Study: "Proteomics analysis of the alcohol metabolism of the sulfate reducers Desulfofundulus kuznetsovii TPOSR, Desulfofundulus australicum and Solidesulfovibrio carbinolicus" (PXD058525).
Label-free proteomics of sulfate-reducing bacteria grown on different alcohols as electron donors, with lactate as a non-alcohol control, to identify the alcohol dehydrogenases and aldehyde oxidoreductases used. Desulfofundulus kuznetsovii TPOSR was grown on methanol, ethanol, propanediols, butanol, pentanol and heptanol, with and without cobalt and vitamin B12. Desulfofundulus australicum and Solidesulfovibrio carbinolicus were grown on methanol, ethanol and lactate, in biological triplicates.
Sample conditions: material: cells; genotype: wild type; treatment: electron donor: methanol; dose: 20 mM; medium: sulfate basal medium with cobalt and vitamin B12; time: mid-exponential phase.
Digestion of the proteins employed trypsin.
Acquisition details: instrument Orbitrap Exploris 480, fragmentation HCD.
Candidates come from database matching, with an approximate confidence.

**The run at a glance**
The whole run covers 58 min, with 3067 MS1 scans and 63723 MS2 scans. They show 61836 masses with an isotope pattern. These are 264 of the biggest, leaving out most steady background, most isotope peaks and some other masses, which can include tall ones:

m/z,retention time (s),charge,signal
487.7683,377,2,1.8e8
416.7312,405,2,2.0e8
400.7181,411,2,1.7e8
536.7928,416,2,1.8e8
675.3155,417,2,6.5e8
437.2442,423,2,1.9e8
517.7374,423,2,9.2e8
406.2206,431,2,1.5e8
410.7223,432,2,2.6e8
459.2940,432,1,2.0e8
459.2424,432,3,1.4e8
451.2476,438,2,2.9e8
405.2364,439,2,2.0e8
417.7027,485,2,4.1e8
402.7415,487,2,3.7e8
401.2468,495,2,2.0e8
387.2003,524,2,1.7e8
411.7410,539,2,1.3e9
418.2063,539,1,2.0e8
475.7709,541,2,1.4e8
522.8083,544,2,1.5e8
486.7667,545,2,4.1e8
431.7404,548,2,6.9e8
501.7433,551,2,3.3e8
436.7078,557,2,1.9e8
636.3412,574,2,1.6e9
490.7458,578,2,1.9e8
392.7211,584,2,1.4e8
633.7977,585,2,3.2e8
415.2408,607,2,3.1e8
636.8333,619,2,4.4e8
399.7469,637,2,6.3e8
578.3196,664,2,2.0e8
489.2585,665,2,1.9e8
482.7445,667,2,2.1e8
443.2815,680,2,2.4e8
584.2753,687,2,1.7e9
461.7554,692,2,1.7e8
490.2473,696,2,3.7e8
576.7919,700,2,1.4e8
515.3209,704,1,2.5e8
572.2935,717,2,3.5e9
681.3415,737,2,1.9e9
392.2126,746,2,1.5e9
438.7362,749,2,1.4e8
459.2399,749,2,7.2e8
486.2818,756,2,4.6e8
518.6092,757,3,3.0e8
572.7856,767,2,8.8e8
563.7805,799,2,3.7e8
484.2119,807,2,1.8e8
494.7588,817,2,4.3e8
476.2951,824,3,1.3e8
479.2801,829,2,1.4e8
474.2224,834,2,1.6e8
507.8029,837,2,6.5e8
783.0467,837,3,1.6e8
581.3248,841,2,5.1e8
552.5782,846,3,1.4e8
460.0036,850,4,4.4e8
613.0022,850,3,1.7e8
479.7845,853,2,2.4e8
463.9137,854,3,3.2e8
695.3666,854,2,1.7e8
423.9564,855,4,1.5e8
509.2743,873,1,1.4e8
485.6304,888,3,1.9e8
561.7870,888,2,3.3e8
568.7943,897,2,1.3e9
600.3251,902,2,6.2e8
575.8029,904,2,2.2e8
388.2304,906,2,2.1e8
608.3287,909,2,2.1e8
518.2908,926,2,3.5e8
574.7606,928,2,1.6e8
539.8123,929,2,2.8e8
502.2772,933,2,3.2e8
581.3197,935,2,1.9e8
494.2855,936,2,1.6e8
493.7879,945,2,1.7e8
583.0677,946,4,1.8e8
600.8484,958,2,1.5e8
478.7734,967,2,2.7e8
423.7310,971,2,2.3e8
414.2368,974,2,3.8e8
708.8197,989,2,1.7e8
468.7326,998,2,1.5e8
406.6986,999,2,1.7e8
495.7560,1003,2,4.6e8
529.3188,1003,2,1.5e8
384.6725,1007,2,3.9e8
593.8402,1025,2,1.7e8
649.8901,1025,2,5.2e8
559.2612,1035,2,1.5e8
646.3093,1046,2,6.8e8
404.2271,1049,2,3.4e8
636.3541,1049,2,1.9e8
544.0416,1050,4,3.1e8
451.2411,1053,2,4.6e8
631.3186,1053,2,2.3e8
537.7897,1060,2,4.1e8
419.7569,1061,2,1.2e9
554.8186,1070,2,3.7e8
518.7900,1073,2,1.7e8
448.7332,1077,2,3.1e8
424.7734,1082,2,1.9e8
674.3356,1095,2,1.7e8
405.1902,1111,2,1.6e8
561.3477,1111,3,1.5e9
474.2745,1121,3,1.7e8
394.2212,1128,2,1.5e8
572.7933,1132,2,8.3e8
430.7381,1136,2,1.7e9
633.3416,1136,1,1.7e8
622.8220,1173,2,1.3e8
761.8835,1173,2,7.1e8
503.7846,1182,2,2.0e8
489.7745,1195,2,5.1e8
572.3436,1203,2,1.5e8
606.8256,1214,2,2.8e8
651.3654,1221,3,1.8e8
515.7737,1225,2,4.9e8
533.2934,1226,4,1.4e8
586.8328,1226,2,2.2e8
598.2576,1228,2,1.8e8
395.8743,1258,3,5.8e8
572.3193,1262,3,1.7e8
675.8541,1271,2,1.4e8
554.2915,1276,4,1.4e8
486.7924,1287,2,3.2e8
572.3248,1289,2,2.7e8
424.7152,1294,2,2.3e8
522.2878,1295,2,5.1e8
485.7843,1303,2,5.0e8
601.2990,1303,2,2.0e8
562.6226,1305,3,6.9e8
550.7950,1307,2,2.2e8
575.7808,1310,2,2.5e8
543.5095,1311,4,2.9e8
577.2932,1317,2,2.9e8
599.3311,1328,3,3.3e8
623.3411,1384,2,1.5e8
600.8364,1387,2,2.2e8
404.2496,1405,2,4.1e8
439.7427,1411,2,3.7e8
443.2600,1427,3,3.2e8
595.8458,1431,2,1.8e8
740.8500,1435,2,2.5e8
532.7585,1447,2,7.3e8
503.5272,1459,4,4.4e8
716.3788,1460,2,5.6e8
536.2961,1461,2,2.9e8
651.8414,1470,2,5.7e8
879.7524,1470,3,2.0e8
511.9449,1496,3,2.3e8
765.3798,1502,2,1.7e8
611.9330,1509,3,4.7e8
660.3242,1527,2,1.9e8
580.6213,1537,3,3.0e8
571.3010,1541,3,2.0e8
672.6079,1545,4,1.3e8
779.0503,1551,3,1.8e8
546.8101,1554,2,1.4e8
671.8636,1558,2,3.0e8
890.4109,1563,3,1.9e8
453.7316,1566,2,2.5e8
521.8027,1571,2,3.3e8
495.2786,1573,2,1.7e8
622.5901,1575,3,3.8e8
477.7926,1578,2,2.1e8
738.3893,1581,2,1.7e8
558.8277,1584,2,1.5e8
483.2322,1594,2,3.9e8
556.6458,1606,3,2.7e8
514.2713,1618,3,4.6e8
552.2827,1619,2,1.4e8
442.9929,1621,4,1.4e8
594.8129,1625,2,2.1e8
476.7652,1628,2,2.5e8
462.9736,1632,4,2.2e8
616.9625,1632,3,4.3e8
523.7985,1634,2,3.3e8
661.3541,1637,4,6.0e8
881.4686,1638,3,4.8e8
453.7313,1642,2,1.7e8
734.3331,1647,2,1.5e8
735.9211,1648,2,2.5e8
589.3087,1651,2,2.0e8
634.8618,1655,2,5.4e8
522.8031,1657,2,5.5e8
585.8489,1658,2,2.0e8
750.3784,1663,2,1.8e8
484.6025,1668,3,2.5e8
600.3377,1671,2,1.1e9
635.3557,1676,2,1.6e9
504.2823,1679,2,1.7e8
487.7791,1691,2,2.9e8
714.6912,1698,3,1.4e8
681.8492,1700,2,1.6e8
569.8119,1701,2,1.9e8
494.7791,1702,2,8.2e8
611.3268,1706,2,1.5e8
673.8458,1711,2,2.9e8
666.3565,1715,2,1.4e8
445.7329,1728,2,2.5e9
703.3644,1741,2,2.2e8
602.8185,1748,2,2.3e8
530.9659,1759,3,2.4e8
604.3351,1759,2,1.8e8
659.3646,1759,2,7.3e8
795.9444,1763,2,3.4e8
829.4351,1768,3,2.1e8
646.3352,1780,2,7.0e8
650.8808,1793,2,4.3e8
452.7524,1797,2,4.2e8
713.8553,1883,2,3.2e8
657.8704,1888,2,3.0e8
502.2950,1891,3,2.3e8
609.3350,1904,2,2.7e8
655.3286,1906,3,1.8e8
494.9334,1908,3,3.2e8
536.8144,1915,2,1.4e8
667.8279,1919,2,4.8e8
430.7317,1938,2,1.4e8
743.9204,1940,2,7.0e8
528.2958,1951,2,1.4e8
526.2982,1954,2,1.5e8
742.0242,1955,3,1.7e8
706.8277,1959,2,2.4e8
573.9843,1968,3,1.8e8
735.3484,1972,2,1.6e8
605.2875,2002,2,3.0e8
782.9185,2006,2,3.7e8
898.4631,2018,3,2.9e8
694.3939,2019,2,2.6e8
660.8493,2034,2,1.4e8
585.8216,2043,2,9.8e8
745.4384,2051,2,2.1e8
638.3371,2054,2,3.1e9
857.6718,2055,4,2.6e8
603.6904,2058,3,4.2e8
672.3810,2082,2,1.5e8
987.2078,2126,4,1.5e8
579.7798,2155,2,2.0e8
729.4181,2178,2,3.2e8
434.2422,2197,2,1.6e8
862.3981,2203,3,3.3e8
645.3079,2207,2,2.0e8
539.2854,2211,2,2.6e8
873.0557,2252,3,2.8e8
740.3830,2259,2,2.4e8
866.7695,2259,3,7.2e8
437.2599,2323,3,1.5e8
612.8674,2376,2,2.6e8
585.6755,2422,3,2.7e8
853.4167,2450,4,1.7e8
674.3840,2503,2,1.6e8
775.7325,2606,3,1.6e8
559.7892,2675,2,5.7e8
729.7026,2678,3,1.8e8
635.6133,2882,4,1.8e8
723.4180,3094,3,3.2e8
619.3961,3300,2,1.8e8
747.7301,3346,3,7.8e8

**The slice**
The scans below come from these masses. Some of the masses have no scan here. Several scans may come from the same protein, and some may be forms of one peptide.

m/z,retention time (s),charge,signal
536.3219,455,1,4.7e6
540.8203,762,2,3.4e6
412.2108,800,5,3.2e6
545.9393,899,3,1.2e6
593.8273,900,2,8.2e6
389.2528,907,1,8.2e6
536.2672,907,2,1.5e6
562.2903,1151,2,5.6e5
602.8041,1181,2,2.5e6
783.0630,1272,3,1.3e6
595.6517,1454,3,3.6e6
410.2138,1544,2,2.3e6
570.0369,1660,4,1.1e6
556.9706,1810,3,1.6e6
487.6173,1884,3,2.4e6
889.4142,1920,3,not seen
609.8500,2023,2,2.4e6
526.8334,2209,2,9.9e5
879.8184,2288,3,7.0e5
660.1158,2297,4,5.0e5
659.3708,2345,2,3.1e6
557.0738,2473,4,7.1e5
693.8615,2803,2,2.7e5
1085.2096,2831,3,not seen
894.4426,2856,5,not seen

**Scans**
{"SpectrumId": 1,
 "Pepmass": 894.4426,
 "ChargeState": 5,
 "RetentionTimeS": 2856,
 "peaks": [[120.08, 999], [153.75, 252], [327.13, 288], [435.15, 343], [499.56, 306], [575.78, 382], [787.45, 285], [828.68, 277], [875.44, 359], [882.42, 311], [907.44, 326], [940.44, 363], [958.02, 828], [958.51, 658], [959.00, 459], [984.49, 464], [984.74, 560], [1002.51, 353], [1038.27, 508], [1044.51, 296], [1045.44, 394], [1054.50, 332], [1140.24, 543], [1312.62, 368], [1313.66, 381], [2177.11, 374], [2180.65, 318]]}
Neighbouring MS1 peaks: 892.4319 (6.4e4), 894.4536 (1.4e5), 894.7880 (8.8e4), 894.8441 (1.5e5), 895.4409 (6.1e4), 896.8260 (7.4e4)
Candidates: no peptide assigned

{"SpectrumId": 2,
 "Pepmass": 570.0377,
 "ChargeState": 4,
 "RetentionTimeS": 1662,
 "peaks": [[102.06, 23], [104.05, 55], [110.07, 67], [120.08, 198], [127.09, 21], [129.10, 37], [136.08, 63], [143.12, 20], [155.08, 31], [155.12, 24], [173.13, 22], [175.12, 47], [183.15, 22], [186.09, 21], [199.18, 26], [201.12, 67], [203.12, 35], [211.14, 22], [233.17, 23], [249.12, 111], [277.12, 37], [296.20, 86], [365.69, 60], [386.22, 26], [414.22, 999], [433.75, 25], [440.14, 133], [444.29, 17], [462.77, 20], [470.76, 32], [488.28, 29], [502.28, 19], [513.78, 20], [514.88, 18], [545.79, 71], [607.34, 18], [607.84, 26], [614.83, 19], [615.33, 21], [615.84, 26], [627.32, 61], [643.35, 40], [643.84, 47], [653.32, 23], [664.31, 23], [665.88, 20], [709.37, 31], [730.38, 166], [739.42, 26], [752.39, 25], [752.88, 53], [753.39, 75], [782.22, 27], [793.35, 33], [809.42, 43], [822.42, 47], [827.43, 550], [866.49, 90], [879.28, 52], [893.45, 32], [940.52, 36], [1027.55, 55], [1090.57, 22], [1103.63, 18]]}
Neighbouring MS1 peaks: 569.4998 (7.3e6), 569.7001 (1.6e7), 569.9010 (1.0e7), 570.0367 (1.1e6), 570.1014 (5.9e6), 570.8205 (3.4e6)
Candidates:
1. HLGRPATIDEYMAGGGYEALR (0.90)
Annotation: 175.12 -> y1 | 488.28 -> y4 | 822.42 -> y8 | 893.45 -> y9 | 1090.57 -> b10 | 545.79 -> b10²⁺ | 627.32 -> b11²⁺ | 102.06 -> immonium E | 104.05 -> immonium M | 110.07 -> immonium H | 136.08 -> immonium Y
Probable co-eluting peptide: ISIPPLTEDR (2+), giving 201.12 -> b2 | 730.38 -> y6 | 827.43 -> y7 | 940.52 -> y8 | 1027.55 -> y9

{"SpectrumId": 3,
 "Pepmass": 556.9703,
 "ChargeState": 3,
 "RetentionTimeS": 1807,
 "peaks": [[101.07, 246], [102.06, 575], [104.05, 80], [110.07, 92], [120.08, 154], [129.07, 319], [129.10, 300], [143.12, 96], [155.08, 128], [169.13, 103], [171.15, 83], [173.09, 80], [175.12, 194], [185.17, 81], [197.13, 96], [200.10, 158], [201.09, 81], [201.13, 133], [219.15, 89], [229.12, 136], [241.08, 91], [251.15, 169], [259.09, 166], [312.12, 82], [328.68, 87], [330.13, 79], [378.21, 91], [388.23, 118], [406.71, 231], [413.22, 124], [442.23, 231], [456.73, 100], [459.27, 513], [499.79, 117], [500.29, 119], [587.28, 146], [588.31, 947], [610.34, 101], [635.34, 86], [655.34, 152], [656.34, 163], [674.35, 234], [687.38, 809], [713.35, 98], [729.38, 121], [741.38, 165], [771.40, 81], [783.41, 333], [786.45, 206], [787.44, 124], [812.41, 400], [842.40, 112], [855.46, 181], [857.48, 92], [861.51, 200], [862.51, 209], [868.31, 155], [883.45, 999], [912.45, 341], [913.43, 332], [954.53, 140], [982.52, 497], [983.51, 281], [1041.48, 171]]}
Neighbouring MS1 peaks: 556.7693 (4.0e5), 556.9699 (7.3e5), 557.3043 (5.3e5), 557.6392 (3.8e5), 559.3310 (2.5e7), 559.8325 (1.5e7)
Candidates:
1. GALRPDMAAVVEAVNR (0.99)
Annotation: 175.12 -> y1 | 388.23 -> y3 | 459.27 -> y4 | 588.31 -> y5 | 687.38 -> y6 | 786.45 -> y7 | 857.48 -> y8 | 129.07 -> b2 | 610.34 -> b6 | 741.38 -> b7 | 812.41 -> b8 | 406.71 -> b8²⁺ | 883.45 -> b9 | 442.23 -> b9²⁺ | 982.52 -> b10 | 101.07 -> a2 | 855.46 -> a9 | 954.53 -> a10 | 173.09 -> int(EA-CO) | 201.09 -> int(EA) | 201.13 -> int(VE-CO) | 229.12 -> int(VE) | 102.06 -> immonium E | 104.05 -> immonium M

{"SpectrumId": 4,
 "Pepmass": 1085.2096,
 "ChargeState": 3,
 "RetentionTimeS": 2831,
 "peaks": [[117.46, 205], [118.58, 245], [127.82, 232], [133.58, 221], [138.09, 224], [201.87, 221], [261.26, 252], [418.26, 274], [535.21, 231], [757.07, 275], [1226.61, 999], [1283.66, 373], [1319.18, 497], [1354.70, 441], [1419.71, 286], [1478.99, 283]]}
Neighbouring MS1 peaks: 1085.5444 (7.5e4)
Candidates: unknown

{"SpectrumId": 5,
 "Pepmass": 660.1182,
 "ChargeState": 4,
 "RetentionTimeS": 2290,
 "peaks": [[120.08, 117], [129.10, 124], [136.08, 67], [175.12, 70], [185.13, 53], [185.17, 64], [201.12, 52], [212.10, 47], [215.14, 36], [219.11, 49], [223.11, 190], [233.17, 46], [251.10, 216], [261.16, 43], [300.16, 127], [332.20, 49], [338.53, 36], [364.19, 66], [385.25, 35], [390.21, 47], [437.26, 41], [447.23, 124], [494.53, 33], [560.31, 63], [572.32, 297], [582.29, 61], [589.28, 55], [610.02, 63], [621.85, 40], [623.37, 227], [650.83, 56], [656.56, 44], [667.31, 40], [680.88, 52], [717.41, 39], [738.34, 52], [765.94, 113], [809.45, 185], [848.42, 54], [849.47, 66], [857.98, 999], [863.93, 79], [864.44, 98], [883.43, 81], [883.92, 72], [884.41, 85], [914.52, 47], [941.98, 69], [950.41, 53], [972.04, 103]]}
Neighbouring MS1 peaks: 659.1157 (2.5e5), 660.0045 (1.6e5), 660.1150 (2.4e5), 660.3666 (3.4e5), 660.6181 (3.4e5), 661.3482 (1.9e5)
Candidates:
1. SYIFALDIPSGLDGLHGRPSPVAVR (0.90)
Annotation: 175.12 -> y1 | 623.37 -> y12²⁺ | 680.88 -> y13²⁺ | 765.94 -> y15²⁺ | 809.45 -> y16²⁺ | 857.98 -> y17²⁺ | 572.32 -> y17³⁺ | 914.52 -> y18²⁺ | 610.02 -> y18³⁺ | 972.04 -> y19²⁺ | 251.10 -> b2 | 364.19 -> b3 | 582.29 -> b5 | 849.47 -> y17-NH3²⁺ | 223.11 -> a2 | 185.13 -> int(AL) | 219.11 -> int(FA) | 233.17 -> int(IF-CO) | 261.16 -> int(IF) | 300.16 -> int(ALD) | 332.20 -> int(IFA) | 447.23 -> int(FALD) | 120.08 -> immonium F | 136.08 -> immonium Y

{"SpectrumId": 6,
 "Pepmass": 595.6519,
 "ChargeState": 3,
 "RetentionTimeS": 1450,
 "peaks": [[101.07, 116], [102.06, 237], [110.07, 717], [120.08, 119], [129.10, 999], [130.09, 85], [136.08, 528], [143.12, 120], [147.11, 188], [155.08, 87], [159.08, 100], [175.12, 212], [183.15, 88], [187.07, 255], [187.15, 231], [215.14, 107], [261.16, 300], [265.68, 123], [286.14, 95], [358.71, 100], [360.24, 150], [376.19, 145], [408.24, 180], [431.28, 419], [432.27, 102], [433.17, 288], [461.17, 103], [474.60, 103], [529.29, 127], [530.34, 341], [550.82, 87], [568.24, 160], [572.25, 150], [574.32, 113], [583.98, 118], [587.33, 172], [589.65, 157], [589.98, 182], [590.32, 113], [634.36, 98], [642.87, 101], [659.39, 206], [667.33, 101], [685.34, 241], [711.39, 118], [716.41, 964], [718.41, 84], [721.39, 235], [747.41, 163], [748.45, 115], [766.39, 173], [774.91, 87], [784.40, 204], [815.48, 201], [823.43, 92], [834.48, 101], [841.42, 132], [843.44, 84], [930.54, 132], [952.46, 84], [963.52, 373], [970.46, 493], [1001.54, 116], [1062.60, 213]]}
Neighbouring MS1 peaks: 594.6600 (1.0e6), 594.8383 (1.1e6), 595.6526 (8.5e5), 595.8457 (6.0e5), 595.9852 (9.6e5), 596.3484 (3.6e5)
Candidates:
1. EAYHALVGEVGEVAGKR (0.99)
Annotation: 175.12 -> y1 | 360.24 -> y3 | 431.28 -> y4 | 530.34 -> y5 | 265.68 -> y5²⁺ | 659.39 -> y6 | 716.41 -> y7 | 358.71 -> y7²⁺ | 815.48 -> y8 | 408.24 -> y8²⁺ | 1001.54 -> y10 | 550.82 -> y11²⁺ | 642.87 -> y13²⁺ | 474.60 -> y14³⁺ | 572.25 -> b5 | 784.40 -> b7 | 841.42 -> b8 | 970.46 -> b9 | 634.36 -> y13-NH3²⁺ | 667.33 -> b6-H2O | 766.39 -> b7-H2O | 952.46 -> b9-H2O | 102.06 -> a1 | 589.65 -> p-H2O³⁺ | 589.98 -> p-NH3³⁺ | 159.08 -> int(GE-CO) | 187.07 -> int(GE) | 286.14 -> int(VGE) | 110.07 -> immonium H | 136.08 -> immonium Y
Probable co-eluting peptide: KVELFVVDNK (2+), giving 147.11 -> y1 | 261.16 -> y2 | 376.19 -> y3 | 574.32 -> y5 | 721.39 -> y6 | 834.48 -> y7 | 930.54 -> b8 | 963.52 -> y8

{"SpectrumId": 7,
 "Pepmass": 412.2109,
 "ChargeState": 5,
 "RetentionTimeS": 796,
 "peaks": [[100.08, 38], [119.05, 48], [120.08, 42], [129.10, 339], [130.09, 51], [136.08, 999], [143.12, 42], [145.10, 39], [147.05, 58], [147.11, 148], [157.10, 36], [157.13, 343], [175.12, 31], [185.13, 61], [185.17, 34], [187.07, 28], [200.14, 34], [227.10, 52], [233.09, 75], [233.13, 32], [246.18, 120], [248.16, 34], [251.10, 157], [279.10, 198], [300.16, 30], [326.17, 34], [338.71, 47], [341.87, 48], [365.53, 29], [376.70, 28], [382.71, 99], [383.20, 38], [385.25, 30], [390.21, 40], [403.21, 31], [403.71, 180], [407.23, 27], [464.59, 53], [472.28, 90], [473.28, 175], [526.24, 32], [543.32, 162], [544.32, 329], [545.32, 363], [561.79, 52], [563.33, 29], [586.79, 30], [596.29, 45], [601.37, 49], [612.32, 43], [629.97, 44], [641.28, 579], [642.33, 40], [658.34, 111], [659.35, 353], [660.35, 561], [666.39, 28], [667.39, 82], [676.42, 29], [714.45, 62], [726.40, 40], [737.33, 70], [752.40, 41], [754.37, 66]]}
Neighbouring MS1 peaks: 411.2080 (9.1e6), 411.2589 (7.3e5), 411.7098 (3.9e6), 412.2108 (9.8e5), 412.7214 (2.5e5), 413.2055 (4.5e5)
Candidates: none found

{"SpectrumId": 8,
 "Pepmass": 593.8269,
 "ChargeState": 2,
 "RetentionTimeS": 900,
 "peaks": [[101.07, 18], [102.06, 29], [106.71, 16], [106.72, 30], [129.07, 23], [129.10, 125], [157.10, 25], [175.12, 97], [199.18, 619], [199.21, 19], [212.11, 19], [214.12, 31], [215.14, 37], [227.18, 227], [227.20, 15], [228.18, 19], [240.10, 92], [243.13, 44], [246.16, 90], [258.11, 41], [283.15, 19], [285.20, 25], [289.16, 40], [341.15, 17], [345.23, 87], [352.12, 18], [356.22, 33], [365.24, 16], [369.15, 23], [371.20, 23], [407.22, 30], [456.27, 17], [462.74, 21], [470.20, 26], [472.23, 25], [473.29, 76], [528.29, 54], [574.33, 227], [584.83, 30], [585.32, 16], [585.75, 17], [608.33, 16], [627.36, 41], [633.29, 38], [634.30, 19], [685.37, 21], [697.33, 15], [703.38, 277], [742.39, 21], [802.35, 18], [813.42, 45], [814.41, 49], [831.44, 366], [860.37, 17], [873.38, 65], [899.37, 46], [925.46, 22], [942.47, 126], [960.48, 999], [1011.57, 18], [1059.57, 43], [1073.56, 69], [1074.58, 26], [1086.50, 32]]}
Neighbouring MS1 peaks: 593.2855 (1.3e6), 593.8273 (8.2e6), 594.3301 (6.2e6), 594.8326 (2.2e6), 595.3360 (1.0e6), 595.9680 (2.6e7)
Candidates:
1. LIEQETQVAR (0.99)
Annotation: 175.12 -> y1 | 246.16 -> y2 | 345.23 -> y3 | 473.29 -> y4 | 574.33 -> y5 | 703.38 -> y6 | 831.44 -> y7 | 960.48 -> y8 | 1073.56 -> y9 | 227.18 -> b2 | 356.22 -> b3 | 685.37 -> y6-H2O | 813.42 -> y7-H2O | 814.41 -> y7-NH3 | 407.22 -> y7-H2O²⁺ | 942.47 -> y8-H2O | 472.23 -> y8-NH3²⁺ | 199.18 -> a2 | 584.83 -> p-H2O²⁺ | 215.14 -> int(IE-CO) | 240.10 -> int(EQ-H2O) | 243.13 -> int(IE) | 258.11 -> int(EQ) | 101.07 -> immonium Q | 102.06 -> immonium E
Probable co-eluting peptide: KVFADVPAGQR (2+), giving 528.29 -> y5 | 627.36 -> y6 | 742.39 -> y7 | 1059.57 -> y10

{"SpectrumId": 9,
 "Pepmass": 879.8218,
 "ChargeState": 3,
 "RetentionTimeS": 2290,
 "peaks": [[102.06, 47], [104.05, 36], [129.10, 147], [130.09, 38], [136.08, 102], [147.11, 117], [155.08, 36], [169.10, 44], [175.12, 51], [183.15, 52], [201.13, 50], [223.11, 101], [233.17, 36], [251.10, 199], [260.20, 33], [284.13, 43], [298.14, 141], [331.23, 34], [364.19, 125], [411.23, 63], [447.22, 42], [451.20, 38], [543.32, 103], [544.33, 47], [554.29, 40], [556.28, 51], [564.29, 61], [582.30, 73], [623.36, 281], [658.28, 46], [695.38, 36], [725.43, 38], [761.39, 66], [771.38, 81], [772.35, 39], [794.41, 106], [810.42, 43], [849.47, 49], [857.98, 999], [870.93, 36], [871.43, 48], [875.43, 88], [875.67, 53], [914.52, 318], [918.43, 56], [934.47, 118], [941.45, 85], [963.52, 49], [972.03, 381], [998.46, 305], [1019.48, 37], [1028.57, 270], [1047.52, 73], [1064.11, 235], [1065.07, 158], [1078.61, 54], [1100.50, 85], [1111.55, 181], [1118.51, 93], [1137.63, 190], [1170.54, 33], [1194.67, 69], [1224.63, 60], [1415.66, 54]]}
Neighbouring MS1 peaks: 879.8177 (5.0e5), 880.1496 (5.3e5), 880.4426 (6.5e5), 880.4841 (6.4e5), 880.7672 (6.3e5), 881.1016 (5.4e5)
The same neutral mass as scan 5, at another charge and at about the same time. The peaks in common include scan 5's b2, b3, b5, y1, y12²⁺, y17²⁺, y18²⁺ and y19²⁺.
Candidates:
1. SYIFALDIPSGLDGLHGRPSPVAVR (0.90)
Annotation: 175.12 -> y1 | 725.43 -> y7 | 623.36 -> y12²⁺ | 857.98 -> y17²⁺ | 914.52 -> y18²⁺ | 972.03 -> y19²⁺ | 1028.57 -> y20²⁺ | 1064.11 -> y21²⁺ | 1137.63 -> y22²⁺ | 251.10 -> b2 | 364.19 -> b3 | 582.30 -> b5 | 695.38 -> b6 | 810.42 -> b7 | 849.47 -> y17-NH3²⁺ | 963.52 -> y19-NH3²⁺ | 564.29 -> b5-H2O | 223.11 -> a2 | 136.08 -> immonium Y

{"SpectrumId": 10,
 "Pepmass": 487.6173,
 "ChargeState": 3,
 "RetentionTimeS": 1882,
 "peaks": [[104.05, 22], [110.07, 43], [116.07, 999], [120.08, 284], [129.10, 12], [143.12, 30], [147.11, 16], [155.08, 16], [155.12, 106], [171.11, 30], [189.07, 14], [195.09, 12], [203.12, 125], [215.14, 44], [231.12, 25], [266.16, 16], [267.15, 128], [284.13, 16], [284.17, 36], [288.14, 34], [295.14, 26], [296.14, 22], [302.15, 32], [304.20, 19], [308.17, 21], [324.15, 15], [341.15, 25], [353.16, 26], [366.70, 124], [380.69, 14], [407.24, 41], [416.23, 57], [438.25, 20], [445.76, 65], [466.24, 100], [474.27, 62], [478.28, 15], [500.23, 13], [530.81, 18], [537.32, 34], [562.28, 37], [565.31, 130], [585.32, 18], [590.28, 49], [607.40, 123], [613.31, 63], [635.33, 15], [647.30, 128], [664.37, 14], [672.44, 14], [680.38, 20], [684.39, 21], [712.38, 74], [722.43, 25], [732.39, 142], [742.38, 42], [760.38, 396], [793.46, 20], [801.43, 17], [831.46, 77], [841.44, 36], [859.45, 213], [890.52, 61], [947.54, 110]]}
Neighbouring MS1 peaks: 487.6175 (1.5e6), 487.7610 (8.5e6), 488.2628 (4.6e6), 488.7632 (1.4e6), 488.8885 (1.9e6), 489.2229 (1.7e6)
Candidates:
1. VMGLIGPADPLLHK (0.99)
Annotation: 147.11 -> y1 | 284.17 -> y2 | 607.40 -> y5 | 304.20 -> y5²⁺ | 722.43 -> y6 | 793.46 -> y7 | 890.52 -> y8 | 445.76 -> y8²⁺ | 947.54 -> y9 | 474.27 -> y9²⁺ | 530.81 -> y10²⁺ | 231.12 -> b2 | 288.14 -> b3 | 129.10 -> y1-H2O | 266.16 -> y2-H2O | 203.12 -> a2 | 104.05 -> immonium M | 110.07 -> immonium H
Probable co-eluting peptide: FFSAHGLVP (2+), giving 116.07 -> y1 | 215.14 -> y2 | 295.14 -> b2 | 590.28 -> b5 | 647.30 -> b6 | 680.38 -> y7 | 760.38 -> b7 | 859.45 -> b8

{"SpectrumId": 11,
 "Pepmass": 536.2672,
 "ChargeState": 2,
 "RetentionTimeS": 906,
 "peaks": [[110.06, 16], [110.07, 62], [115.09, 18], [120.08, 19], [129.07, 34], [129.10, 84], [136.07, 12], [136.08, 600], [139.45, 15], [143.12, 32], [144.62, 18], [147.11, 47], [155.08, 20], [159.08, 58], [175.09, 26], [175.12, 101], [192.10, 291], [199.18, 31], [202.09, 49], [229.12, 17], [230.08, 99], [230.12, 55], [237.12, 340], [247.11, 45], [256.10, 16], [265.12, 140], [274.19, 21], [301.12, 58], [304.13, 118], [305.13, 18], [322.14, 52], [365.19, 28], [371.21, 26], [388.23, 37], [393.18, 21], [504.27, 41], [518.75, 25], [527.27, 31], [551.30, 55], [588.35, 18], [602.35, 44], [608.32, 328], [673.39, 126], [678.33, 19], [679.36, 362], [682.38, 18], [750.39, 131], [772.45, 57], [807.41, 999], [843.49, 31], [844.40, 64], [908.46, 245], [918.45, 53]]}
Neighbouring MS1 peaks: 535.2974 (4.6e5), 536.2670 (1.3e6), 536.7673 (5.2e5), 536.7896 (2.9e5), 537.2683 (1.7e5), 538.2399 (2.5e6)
Candidates:
1. YTGAAGYNVR (0.99)
Annotation: 175.12 -> y1 | 274.19 -> y2 | 388.23 -> y3 | 551.30 -> y4 | 608.32 -> y5 | 679.36 -> y6 | 750.39 -> y7 | 807.41 -> y8 | 908.46 -> y9 | 265.12 -> b2 | 322.14 -> b3 | 393.18 -> b4 | 371.21 -> y3-NH3 | 247.11 -> b2-H2O | 304.13 -> b3-H2O | 237.12 -> a2 | 129.07 -> int(GA) | 159.08 -> int(TG) | 230.12 -> int(TGA) | 136.08 -> immonium Y

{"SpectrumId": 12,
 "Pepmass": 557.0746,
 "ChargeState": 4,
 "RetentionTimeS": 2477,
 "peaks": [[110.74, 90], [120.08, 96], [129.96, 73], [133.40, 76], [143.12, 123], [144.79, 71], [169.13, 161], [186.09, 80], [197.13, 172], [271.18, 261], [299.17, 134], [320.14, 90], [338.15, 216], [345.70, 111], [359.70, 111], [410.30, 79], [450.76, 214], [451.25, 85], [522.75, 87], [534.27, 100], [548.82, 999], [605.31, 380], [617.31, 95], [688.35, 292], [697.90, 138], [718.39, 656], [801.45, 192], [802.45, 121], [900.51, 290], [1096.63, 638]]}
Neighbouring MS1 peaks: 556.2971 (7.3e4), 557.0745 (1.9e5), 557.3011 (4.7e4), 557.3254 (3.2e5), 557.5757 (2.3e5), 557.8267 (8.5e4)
Candidates:
1. EHAPVALLGAGIPVVIAHSFAR (0.90)
Annotation: 617.31 -> y5 | 688.35 -> y6 | 801.45 -> y7 | 900.51 -> y8 | 450.76 -> y8²⁺ | 1096.63 -> y10 | 548.82 -> y10²⁺ | 697.90 -> y14²⁺ | 338.15 -> b3 | 534.27 -> b5 | 605.31 -> b6 | 718.39 -> b7 | 359.70 -> b7²⁺ | 320.14 -> b3-H2O | 169.13 -> int(PV-CO) | 186.09 -> int(GAG) | 197.13 -> int(PV) | 299.17 -> int(LGAG) | 120.08 -> immonium F

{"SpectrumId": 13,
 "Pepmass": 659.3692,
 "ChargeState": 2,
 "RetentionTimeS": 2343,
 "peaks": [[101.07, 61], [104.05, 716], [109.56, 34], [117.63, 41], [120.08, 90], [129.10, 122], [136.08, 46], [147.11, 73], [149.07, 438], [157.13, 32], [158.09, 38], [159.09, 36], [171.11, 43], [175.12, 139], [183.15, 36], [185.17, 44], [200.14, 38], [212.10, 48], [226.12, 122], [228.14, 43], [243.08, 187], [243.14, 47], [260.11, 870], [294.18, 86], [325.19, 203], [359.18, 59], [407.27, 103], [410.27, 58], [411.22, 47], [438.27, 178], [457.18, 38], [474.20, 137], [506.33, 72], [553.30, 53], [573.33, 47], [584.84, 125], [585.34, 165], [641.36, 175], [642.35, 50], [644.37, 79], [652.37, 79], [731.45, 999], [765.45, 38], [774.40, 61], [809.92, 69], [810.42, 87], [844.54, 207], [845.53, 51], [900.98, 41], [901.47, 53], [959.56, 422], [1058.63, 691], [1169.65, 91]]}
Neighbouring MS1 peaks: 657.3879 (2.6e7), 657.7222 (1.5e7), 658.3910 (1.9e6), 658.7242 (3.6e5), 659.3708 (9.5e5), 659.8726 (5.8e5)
Candidates:
1. MQVDIPQVLFK (0.99)
Annotation: 147.11 -> y1 | 294.18 -> y2 | 407.27 -> y3 | 506.33 -> y4 | 731.45 -> y6 | 959.56 -> y8 | 1058.63 -> y9 | 260.11 -> b2 | 359.18 -> b3 | 474.20 -> b4 | 129.10 -> y1-H2O | 1169.65 -> y10-NH3 | 584.84 -> y10-H2O²⁺ | 243.08 -> b2-NH3 | 457.18 -> b4-NH3 | 200.14 -> int(QV-CO) | 226.12 -> int(PQ) | 228.14 -> int(QV) | 325.19 -> int(PQV) | 438.27 -> int(IPQV) | 585.34 -> int(PQVLF) | 101.07 -> immonium Q | 104.05 -> immonium M | 120.08 -> immonium F

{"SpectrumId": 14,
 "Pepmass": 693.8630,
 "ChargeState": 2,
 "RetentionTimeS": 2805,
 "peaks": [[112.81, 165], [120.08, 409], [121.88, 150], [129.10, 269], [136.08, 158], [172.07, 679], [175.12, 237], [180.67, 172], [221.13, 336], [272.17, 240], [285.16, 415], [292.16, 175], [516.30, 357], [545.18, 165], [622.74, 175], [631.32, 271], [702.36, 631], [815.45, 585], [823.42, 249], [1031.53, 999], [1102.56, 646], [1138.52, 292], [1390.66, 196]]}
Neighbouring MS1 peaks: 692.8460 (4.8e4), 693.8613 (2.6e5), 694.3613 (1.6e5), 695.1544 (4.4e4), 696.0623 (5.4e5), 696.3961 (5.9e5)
Candidates:
1. GNLASEIADMLPR (0.99)
Annotation: 175.12 -> y1 | 272.17 -> y2 | 516.30 -> y4 | 631.32 -> y5 | 702.36 -> y6 | 815.45 -> y7 | 1031.53 -> y9 | 1102.56 -> y10 | 172.07 -> b2 | 285.16 -> b3

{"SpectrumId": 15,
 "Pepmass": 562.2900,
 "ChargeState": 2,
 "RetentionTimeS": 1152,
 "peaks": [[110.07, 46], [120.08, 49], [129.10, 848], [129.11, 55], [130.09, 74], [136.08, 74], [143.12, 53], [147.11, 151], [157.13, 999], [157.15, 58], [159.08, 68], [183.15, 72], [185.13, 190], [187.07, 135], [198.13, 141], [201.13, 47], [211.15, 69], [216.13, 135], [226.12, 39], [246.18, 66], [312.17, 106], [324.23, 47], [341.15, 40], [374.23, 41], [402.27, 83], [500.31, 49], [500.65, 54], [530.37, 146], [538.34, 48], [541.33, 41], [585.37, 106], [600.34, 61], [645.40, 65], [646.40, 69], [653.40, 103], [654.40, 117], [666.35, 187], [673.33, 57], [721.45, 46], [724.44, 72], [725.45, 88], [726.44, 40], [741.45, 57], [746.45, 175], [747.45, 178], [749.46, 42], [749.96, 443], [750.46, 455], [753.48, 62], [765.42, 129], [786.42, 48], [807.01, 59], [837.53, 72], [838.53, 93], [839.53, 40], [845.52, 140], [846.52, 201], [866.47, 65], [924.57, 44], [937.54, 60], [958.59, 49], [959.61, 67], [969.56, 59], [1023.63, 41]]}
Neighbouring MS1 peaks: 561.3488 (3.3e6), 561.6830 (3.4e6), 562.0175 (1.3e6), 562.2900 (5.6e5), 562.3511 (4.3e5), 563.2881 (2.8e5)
Candidates:
1. ADATVTFEAAK (0.90)
Annotation: 147.11 -> y1 | 666.35 -> y6 | 765.42 -> y7 | 187.07 -> b2 | 129.10 -> y1-H2O | 130.09 -> y1-NH3 | 201.13 -> y2-NH3 | 341.15 -> b4-H2O | 159.08 -> a2 | 120.08 -> immonium F
Probable co-eluting peptide: ALGGSKPLIVTDKGVVK (3+), giving 185.13 -> b2 | 246.18 -> y2 | 402.27 -> y4 | 530.37 -> y5 | 645.40 -> y6 | 724.44 -> b8 | 746.45 -> y7 | 837.53 -> b9 | 958.59 -> y9

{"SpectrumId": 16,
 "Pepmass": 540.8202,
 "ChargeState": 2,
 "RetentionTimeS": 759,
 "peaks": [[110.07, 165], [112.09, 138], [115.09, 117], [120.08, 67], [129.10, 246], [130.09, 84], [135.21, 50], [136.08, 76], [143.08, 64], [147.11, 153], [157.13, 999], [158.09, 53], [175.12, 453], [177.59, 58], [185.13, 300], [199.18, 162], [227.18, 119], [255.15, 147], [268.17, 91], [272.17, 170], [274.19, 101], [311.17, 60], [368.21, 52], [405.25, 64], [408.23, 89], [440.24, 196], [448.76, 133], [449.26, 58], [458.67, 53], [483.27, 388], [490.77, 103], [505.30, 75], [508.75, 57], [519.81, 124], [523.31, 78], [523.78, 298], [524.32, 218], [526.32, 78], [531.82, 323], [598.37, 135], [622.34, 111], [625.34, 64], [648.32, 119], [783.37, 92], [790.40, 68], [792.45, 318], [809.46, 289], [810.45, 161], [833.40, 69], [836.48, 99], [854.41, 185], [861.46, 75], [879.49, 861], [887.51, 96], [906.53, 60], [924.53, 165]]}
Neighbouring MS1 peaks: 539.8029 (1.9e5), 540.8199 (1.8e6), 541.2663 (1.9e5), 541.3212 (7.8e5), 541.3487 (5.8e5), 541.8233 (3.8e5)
Candidates:
1. AISGLRPNPR (0.99)
Annotation: 175.12 -> y1 | 272.17 -> y2 | 483.27 -> y4 | 405.25 -> y7²⁺ | 448.76 -> y8²⁺ | 505.30 -> y9²⁺ | 185.13 -> b2 | 598.37 -> b6 | 809.46 -> b8 | 906.53 -> b9 | 158.09 -> y1-NH3 | 255.15 -> y2-NH3 | 368.21 -> y3-H2O | 622.34 -> y5-NH3 | 879.49 -> y8-NH3 | 440.24 -> y8-NH3²⁺ | 311.17 -> b4-H2O | 792.45 -> b8-NH3 | 157.13 -> a2 | 531.82 -> p-H2O²⁺ | 112.09 -> immonium R-NH3

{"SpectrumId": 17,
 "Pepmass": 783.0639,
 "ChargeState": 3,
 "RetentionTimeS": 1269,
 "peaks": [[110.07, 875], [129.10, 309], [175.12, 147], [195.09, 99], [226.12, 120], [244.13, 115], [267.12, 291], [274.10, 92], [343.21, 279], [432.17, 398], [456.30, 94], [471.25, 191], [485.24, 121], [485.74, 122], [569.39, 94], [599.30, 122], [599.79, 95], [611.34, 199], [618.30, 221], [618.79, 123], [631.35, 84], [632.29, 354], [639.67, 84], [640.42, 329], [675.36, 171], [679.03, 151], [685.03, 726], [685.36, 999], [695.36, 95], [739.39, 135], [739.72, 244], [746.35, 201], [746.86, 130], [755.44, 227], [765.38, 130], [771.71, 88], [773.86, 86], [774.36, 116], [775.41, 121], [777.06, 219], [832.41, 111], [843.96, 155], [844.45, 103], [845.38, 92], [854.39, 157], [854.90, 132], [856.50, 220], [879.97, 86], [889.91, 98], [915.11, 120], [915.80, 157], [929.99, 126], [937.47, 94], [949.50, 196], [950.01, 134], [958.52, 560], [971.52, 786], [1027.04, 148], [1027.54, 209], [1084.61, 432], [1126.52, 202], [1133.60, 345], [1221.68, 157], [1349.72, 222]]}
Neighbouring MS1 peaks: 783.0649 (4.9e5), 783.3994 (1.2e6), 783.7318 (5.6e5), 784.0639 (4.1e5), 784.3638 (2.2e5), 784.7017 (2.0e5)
Candidates:
1. MYHGTAHTVGAHIDTDAIIPAR (0.99)
Annotation: 175.12 -> y1 | 343.21 -> y3 | 456.30 -> y4 | 569.39 -> y5 | 640.42 -> y6 | 755.44 -> y7 | 856.50 -> y8 | 971.52 -> y9 | 1084.61 -> y10 | 1221.68 -> y11 | 611.34 -> y11²⁺ | 1349.72 -> y13 | 675.36 -> y13²⁺ | 775.41 -> y15²⁺ | 843.96 -> y16²⁺ | 929.99 -> y18²⁺ | 958.52 -> y19²⁺ | 1027.04 -> y20²⁺ | 685.03 -> y20³⁺ | 739.39 -> y21³⁺ | 432.17 -> b3 | 1126.52 -> b11 | 632.29 -> b12²⁺ | 746.35 -> b14²⁺ | 854.39 -> b16²⁺ | 889.91 -> b17²⁺ | 949.50 -> y19-H2O²⁺ | 950.01 -> y19-NH3²⁺ | 845.38 -> b16-H2O²⁺ | 267.12 -> a2 | 777.06 -> p-H2O³⁺ | 195.09 -> int(HG) | 110.07 -> immonium H | 685.36 -> y20³⁺ M+1 | 739.72 -> y21³⁺ M+1 | 1027.54 -> y20²⁺ M+1

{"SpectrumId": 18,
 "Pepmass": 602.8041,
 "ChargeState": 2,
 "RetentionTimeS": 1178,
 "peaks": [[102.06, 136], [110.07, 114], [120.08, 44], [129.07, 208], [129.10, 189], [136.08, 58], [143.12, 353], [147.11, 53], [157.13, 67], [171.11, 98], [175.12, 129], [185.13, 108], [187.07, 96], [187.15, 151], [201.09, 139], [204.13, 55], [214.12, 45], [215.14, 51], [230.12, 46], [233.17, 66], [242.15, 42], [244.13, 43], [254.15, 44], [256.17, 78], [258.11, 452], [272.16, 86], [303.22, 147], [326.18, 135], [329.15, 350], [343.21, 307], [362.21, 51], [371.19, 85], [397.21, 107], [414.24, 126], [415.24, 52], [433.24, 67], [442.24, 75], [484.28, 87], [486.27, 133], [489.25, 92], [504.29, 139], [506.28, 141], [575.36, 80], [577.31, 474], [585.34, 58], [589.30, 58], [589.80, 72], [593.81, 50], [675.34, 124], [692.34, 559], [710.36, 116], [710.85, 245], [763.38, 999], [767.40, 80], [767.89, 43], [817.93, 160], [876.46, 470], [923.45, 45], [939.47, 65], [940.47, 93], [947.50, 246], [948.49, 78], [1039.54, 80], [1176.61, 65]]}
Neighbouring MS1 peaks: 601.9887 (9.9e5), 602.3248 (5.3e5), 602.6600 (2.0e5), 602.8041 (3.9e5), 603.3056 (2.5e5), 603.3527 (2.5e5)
Candidates:
1. AGEALADAYPAR (0.99)
Annotation: 175.12 -> y1 | 343.21 -> y3 | 506.28 -> y4 | 577.31 -> y5 | 692.34 -> y6 | 763.38 -> y7 | 876.46 -> y8 | 947.50 -> y9 | 129.07 -> b2 | 258.11 -> b3 | 329.15 -> b4 | 442.24 -> b5 | 326.18 -> y3-NH3 | 489.25 -> y4-NH3 | 230.12 -> a3 | 414.24 -> a5 | 157.13 -> int(AL-CO) | 185.13 -> int(AL) | 187.07 -> int(GE) | 201.09 -> int(EA) | 256.17 -> int(ALA) | 371.19 -> int(GEAL) | 102.06 -> immonium E | 136.08 -> immonium Y

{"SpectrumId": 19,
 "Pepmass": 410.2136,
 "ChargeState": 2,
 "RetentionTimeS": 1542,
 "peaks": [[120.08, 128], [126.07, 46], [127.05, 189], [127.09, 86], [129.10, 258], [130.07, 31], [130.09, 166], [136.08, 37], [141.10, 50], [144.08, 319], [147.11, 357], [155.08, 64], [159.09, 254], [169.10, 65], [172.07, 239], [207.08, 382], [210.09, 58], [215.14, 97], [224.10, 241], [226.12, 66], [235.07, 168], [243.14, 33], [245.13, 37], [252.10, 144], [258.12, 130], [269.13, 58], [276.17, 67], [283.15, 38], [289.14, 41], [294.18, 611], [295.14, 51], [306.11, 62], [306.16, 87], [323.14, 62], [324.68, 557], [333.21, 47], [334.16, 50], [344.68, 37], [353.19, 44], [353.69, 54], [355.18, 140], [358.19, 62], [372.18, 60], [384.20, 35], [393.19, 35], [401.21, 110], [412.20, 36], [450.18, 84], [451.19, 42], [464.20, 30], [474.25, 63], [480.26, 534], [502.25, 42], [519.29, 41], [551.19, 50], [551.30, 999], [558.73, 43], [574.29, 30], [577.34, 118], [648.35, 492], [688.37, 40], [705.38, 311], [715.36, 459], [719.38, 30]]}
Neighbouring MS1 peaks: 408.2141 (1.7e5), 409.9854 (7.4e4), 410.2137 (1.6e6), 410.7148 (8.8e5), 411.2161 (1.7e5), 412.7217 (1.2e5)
Candidates:
1. NGPAWFK (0.99)
Annotation: 147.11 -> y1 | 294.18 -> y2 | 480.26 -> y3 | 551.30 -> y4 | 648.35 -> y5 | 324.68 -> y5²⁺ | 705.38 -> y6 | 353.19 -> y6²⁺ | 172.07 -> b2 | 269.13 -> b3 | 129.10 -> y1-H2O | 130.09 -> y1-NH3 | 276.17 -> y2-H2O | 344.68 -> y6-NH3²⁺ | 252.10 -> b3-NH3 | 323.14 -> b4-NH3 | 144.08 -> a2 | 401.21 -> p-H2O²⁺ | 127.09 -> int(GP-CO) | 141.10 -> int(PA-CO) | 155.08 -> int(GP) | 169.10 -> int(PA) | 226.12 -> int(GPA) | 258.12 -> int(AW) | 306.16 -> int(WF-CO) | 334.16 -> int(WF) | 355.18 -> int(PAW) | 412.20 -> int(GPAW) | 502.25 -> int(PAWF) | 120.08 -> immonium F | 159.09 -> immonium W

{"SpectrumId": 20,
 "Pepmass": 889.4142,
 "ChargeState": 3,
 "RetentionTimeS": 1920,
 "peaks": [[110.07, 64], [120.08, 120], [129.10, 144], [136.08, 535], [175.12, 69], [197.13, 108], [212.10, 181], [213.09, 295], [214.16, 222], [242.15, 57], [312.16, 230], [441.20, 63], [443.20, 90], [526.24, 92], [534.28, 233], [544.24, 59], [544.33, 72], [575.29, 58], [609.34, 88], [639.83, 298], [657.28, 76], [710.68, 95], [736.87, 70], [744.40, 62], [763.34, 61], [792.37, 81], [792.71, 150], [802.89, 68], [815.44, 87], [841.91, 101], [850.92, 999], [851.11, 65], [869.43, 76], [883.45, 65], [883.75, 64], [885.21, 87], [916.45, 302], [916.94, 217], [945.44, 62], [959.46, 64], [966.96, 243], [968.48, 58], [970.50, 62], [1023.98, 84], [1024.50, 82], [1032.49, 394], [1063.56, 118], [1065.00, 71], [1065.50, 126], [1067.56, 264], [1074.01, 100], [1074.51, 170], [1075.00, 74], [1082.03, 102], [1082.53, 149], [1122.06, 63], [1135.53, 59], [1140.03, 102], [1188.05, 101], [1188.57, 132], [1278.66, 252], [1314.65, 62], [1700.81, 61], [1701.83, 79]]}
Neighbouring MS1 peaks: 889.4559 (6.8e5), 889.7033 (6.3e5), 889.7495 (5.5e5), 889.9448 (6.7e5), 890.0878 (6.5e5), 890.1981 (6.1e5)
Candidates:
1. AGYPDVMTMPMGTGGHFTAAEAQAVR (0.90)
Annotation: 175.12 -> y1 | 544.33 -> y5 | 744.40 -> y7 | 815.44 -> y8 | 1063.56 -> y10 | 1314.65 -> y13 | 736.87 -> y15²⁺ | 1700.81 -> y17 | 850.92 -> y17²⁺ | 966.96 -> y19²⁺ | 1032.49 -> y20²⁺ | 1082.03 -> y21²⁺ | 1188.05 -> y23²⁺ | 792.37 -> y23³⁺ | 841.91 -> y17-H2O²⁺ | 1023.98 -> y20-NH3²⁺ | 883.75 -> p-NH3³⁺ | 312.16 -> int(PDV) | 443.20 -> int(PDVM) | 110.07 -> immonium H | 120.08 -> immonium F | 136.08 -> immonium Y | 792.71 -> y23³⁺ M+1 | 1082.53 -> y21²⁺ M+1

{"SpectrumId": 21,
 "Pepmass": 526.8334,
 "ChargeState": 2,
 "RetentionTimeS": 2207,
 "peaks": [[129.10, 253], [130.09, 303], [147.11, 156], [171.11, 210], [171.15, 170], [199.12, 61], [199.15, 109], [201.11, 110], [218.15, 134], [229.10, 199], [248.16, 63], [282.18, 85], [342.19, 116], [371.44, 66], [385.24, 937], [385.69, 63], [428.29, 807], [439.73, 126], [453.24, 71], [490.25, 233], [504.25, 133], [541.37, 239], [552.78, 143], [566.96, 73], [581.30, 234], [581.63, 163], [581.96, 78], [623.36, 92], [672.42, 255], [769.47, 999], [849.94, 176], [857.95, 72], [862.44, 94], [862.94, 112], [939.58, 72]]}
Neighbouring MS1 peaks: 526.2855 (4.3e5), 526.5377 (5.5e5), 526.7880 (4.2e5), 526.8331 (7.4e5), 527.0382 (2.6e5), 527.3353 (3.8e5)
Candidates:
1. LGLPMIPLAK (0.99)
Annotation: 147.11 -> y1 | 218.15 -> y2 | 428.29 -> y4 | 541.37 -> y5 | 672.42 -> y6 | 769.47 -> y7 | 385.24 -> y7²⁺ | 939.58 -> y9 | 171.11 -> b2 | 129.10 -> y1-H2O | 130.09 -> y1-NH3 | 201.11 -> int(PM-CO) | 229.10 -> int(PM) | 282.18 -> int(PLA) | 342.19 -> int(LPM) | 623.36 -> int(PMIPLA)

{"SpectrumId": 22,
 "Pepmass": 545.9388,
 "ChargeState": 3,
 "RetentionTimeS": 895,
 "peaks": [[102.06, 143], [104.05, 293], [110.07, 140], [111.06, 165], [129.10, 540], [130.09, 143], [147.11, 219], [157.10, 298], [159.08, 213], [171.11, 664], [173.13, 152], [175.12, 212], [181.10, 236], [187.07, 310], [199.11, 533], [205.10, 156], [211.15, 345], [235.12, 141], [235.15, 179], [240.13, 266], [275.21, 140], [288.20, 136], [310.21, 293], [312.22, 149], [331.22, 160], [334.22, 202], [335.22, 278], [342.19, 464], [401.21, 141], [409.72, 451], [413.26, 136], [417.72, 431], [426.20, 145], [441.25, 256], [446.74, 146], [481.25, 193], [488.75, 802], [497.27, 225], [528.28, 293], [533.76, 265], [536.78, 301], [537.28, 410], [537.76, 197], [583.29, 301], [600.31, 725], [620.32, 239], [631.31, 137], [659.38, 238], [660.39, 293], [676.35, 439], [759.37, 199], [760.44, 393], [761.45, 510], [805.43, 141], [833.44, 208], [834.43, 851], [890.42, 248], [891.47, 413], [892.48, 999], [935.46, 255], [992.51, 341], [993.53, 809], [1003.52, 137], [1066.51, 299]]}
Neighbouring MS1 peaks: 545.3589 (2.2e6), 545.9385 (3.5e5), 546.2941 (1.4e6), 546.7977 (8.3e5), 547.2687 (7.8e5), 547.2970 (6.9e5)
Candidates:
1. VGENAVMTPHPGEAAR (0.90)
Annotation: 175.12 -> y1 | 600.31 -> y6 | 834.43 -> y8 | 417.72 -> y8²⁺ | 935.46 -> y9 | 1066.51 -> y10 | 533.76 -> y10²⁺ | 583.29 -> y11²⁺ | 157.10 -> b2 | 129.10 -> a2 | 426.20 -> int(PGEAA) | 102.06 -> immonium E | 104.05 -> immonium M | 110.07 -> immonium H

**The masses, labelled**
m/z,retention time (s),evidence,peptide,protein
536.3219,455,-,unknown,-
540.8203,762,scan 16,AISGLRPNPR,NADH-quinone oxidoreductase subunit F (A0A4P6HMC8)
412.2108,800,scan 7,unknown,-
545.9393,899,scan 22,VGENAVMTPHPGEAAR,nnrD
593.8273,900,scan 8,LIEQETQVAR,NADH-quinone oxidoreductase subunit F (A0A4P6HMC8)
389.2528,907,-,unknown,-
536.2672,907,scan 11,YTGAAGYNVR,nnrD
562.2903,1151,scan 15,ADATVTFEAAK,nnrD
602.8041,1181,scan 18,AGEALADAYPAR,nnrD
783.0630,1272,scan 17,MYHGTAHTVGAHIDTDAIIPAR,leuD
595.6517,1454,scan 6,EAYHALVGEVGEVAGKR,nnrD
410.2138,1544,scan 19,NGPAWFK,NADH-quinone oxidoreductase subunit F (A0A4P6HMC8)
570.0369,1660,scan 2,HLGRPATIDEYMAGGGYEALR,NADH-quinone oxidoreductase subunit F (A0A4P6HMC8)
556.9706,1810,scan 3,GALRPDMAAVVEAVNR,nnrD
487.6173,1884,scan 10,VMGLIGPADPLLHK,nnrD
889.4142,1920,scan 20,AGYPDVMTMPMGTGGHFTAAEAQAVR,nnrD
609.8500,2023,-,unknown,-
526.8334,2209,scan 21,LGLPMIPLAK,nnrD
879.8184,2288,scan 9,SYIFALDIPSGLDGLHGRPSPVAVR,nnrD
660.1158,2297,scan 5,SYIFALDIPSGLDGLHGRPSPVAVR,nnrD
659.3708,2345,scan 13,MQVDIPQVLFK,NADH-quinone oxidoreductase subunit F (A0A4P6HMC8)
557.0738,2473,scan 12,EHAPVALLGAGIPVVIAHSFAR,leuD
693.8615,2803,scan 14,GNLASEIADMLPR,nnrD
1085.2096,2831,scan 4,unknown,-
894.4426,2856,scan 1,unknown,-

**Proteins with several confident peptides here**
- Scans 2, 8, 13, 16 and 19: 5 peptides of NADH-quinone oxidoreductase subunit F (C3Y92_14360, A0A4P6HMC8, Solidesulfovibrio carbinolicus). These scans cover residues 1-11, 14-34, 136-145, 183-192 and 225-231 of its 454 residues.
- Scans 3, 5, 6, 9, 10, 11, 14, 15, 18, 20, 21 and 22: 11 peptides of Bifunctional NAD(P)H-hydrate repair enzyme (nnrD, A0A4P6HJD6, Solidesulfovibrio carbinolicus). These scans cover residues 42-58, 97-106, 111-120, 143-158, 163-198, 239-252, 300-325, 380-395 and 486-510 of its 514 residues.
- Scans 12 and 17: 2 peptides of 3-isopropylmalate dehydratase small subunit (leuD, A0A4P6I2W6, Solidesulfovibrio carbinolicus). These scans cover residues 1-22 and 67-88 of its 165 residues.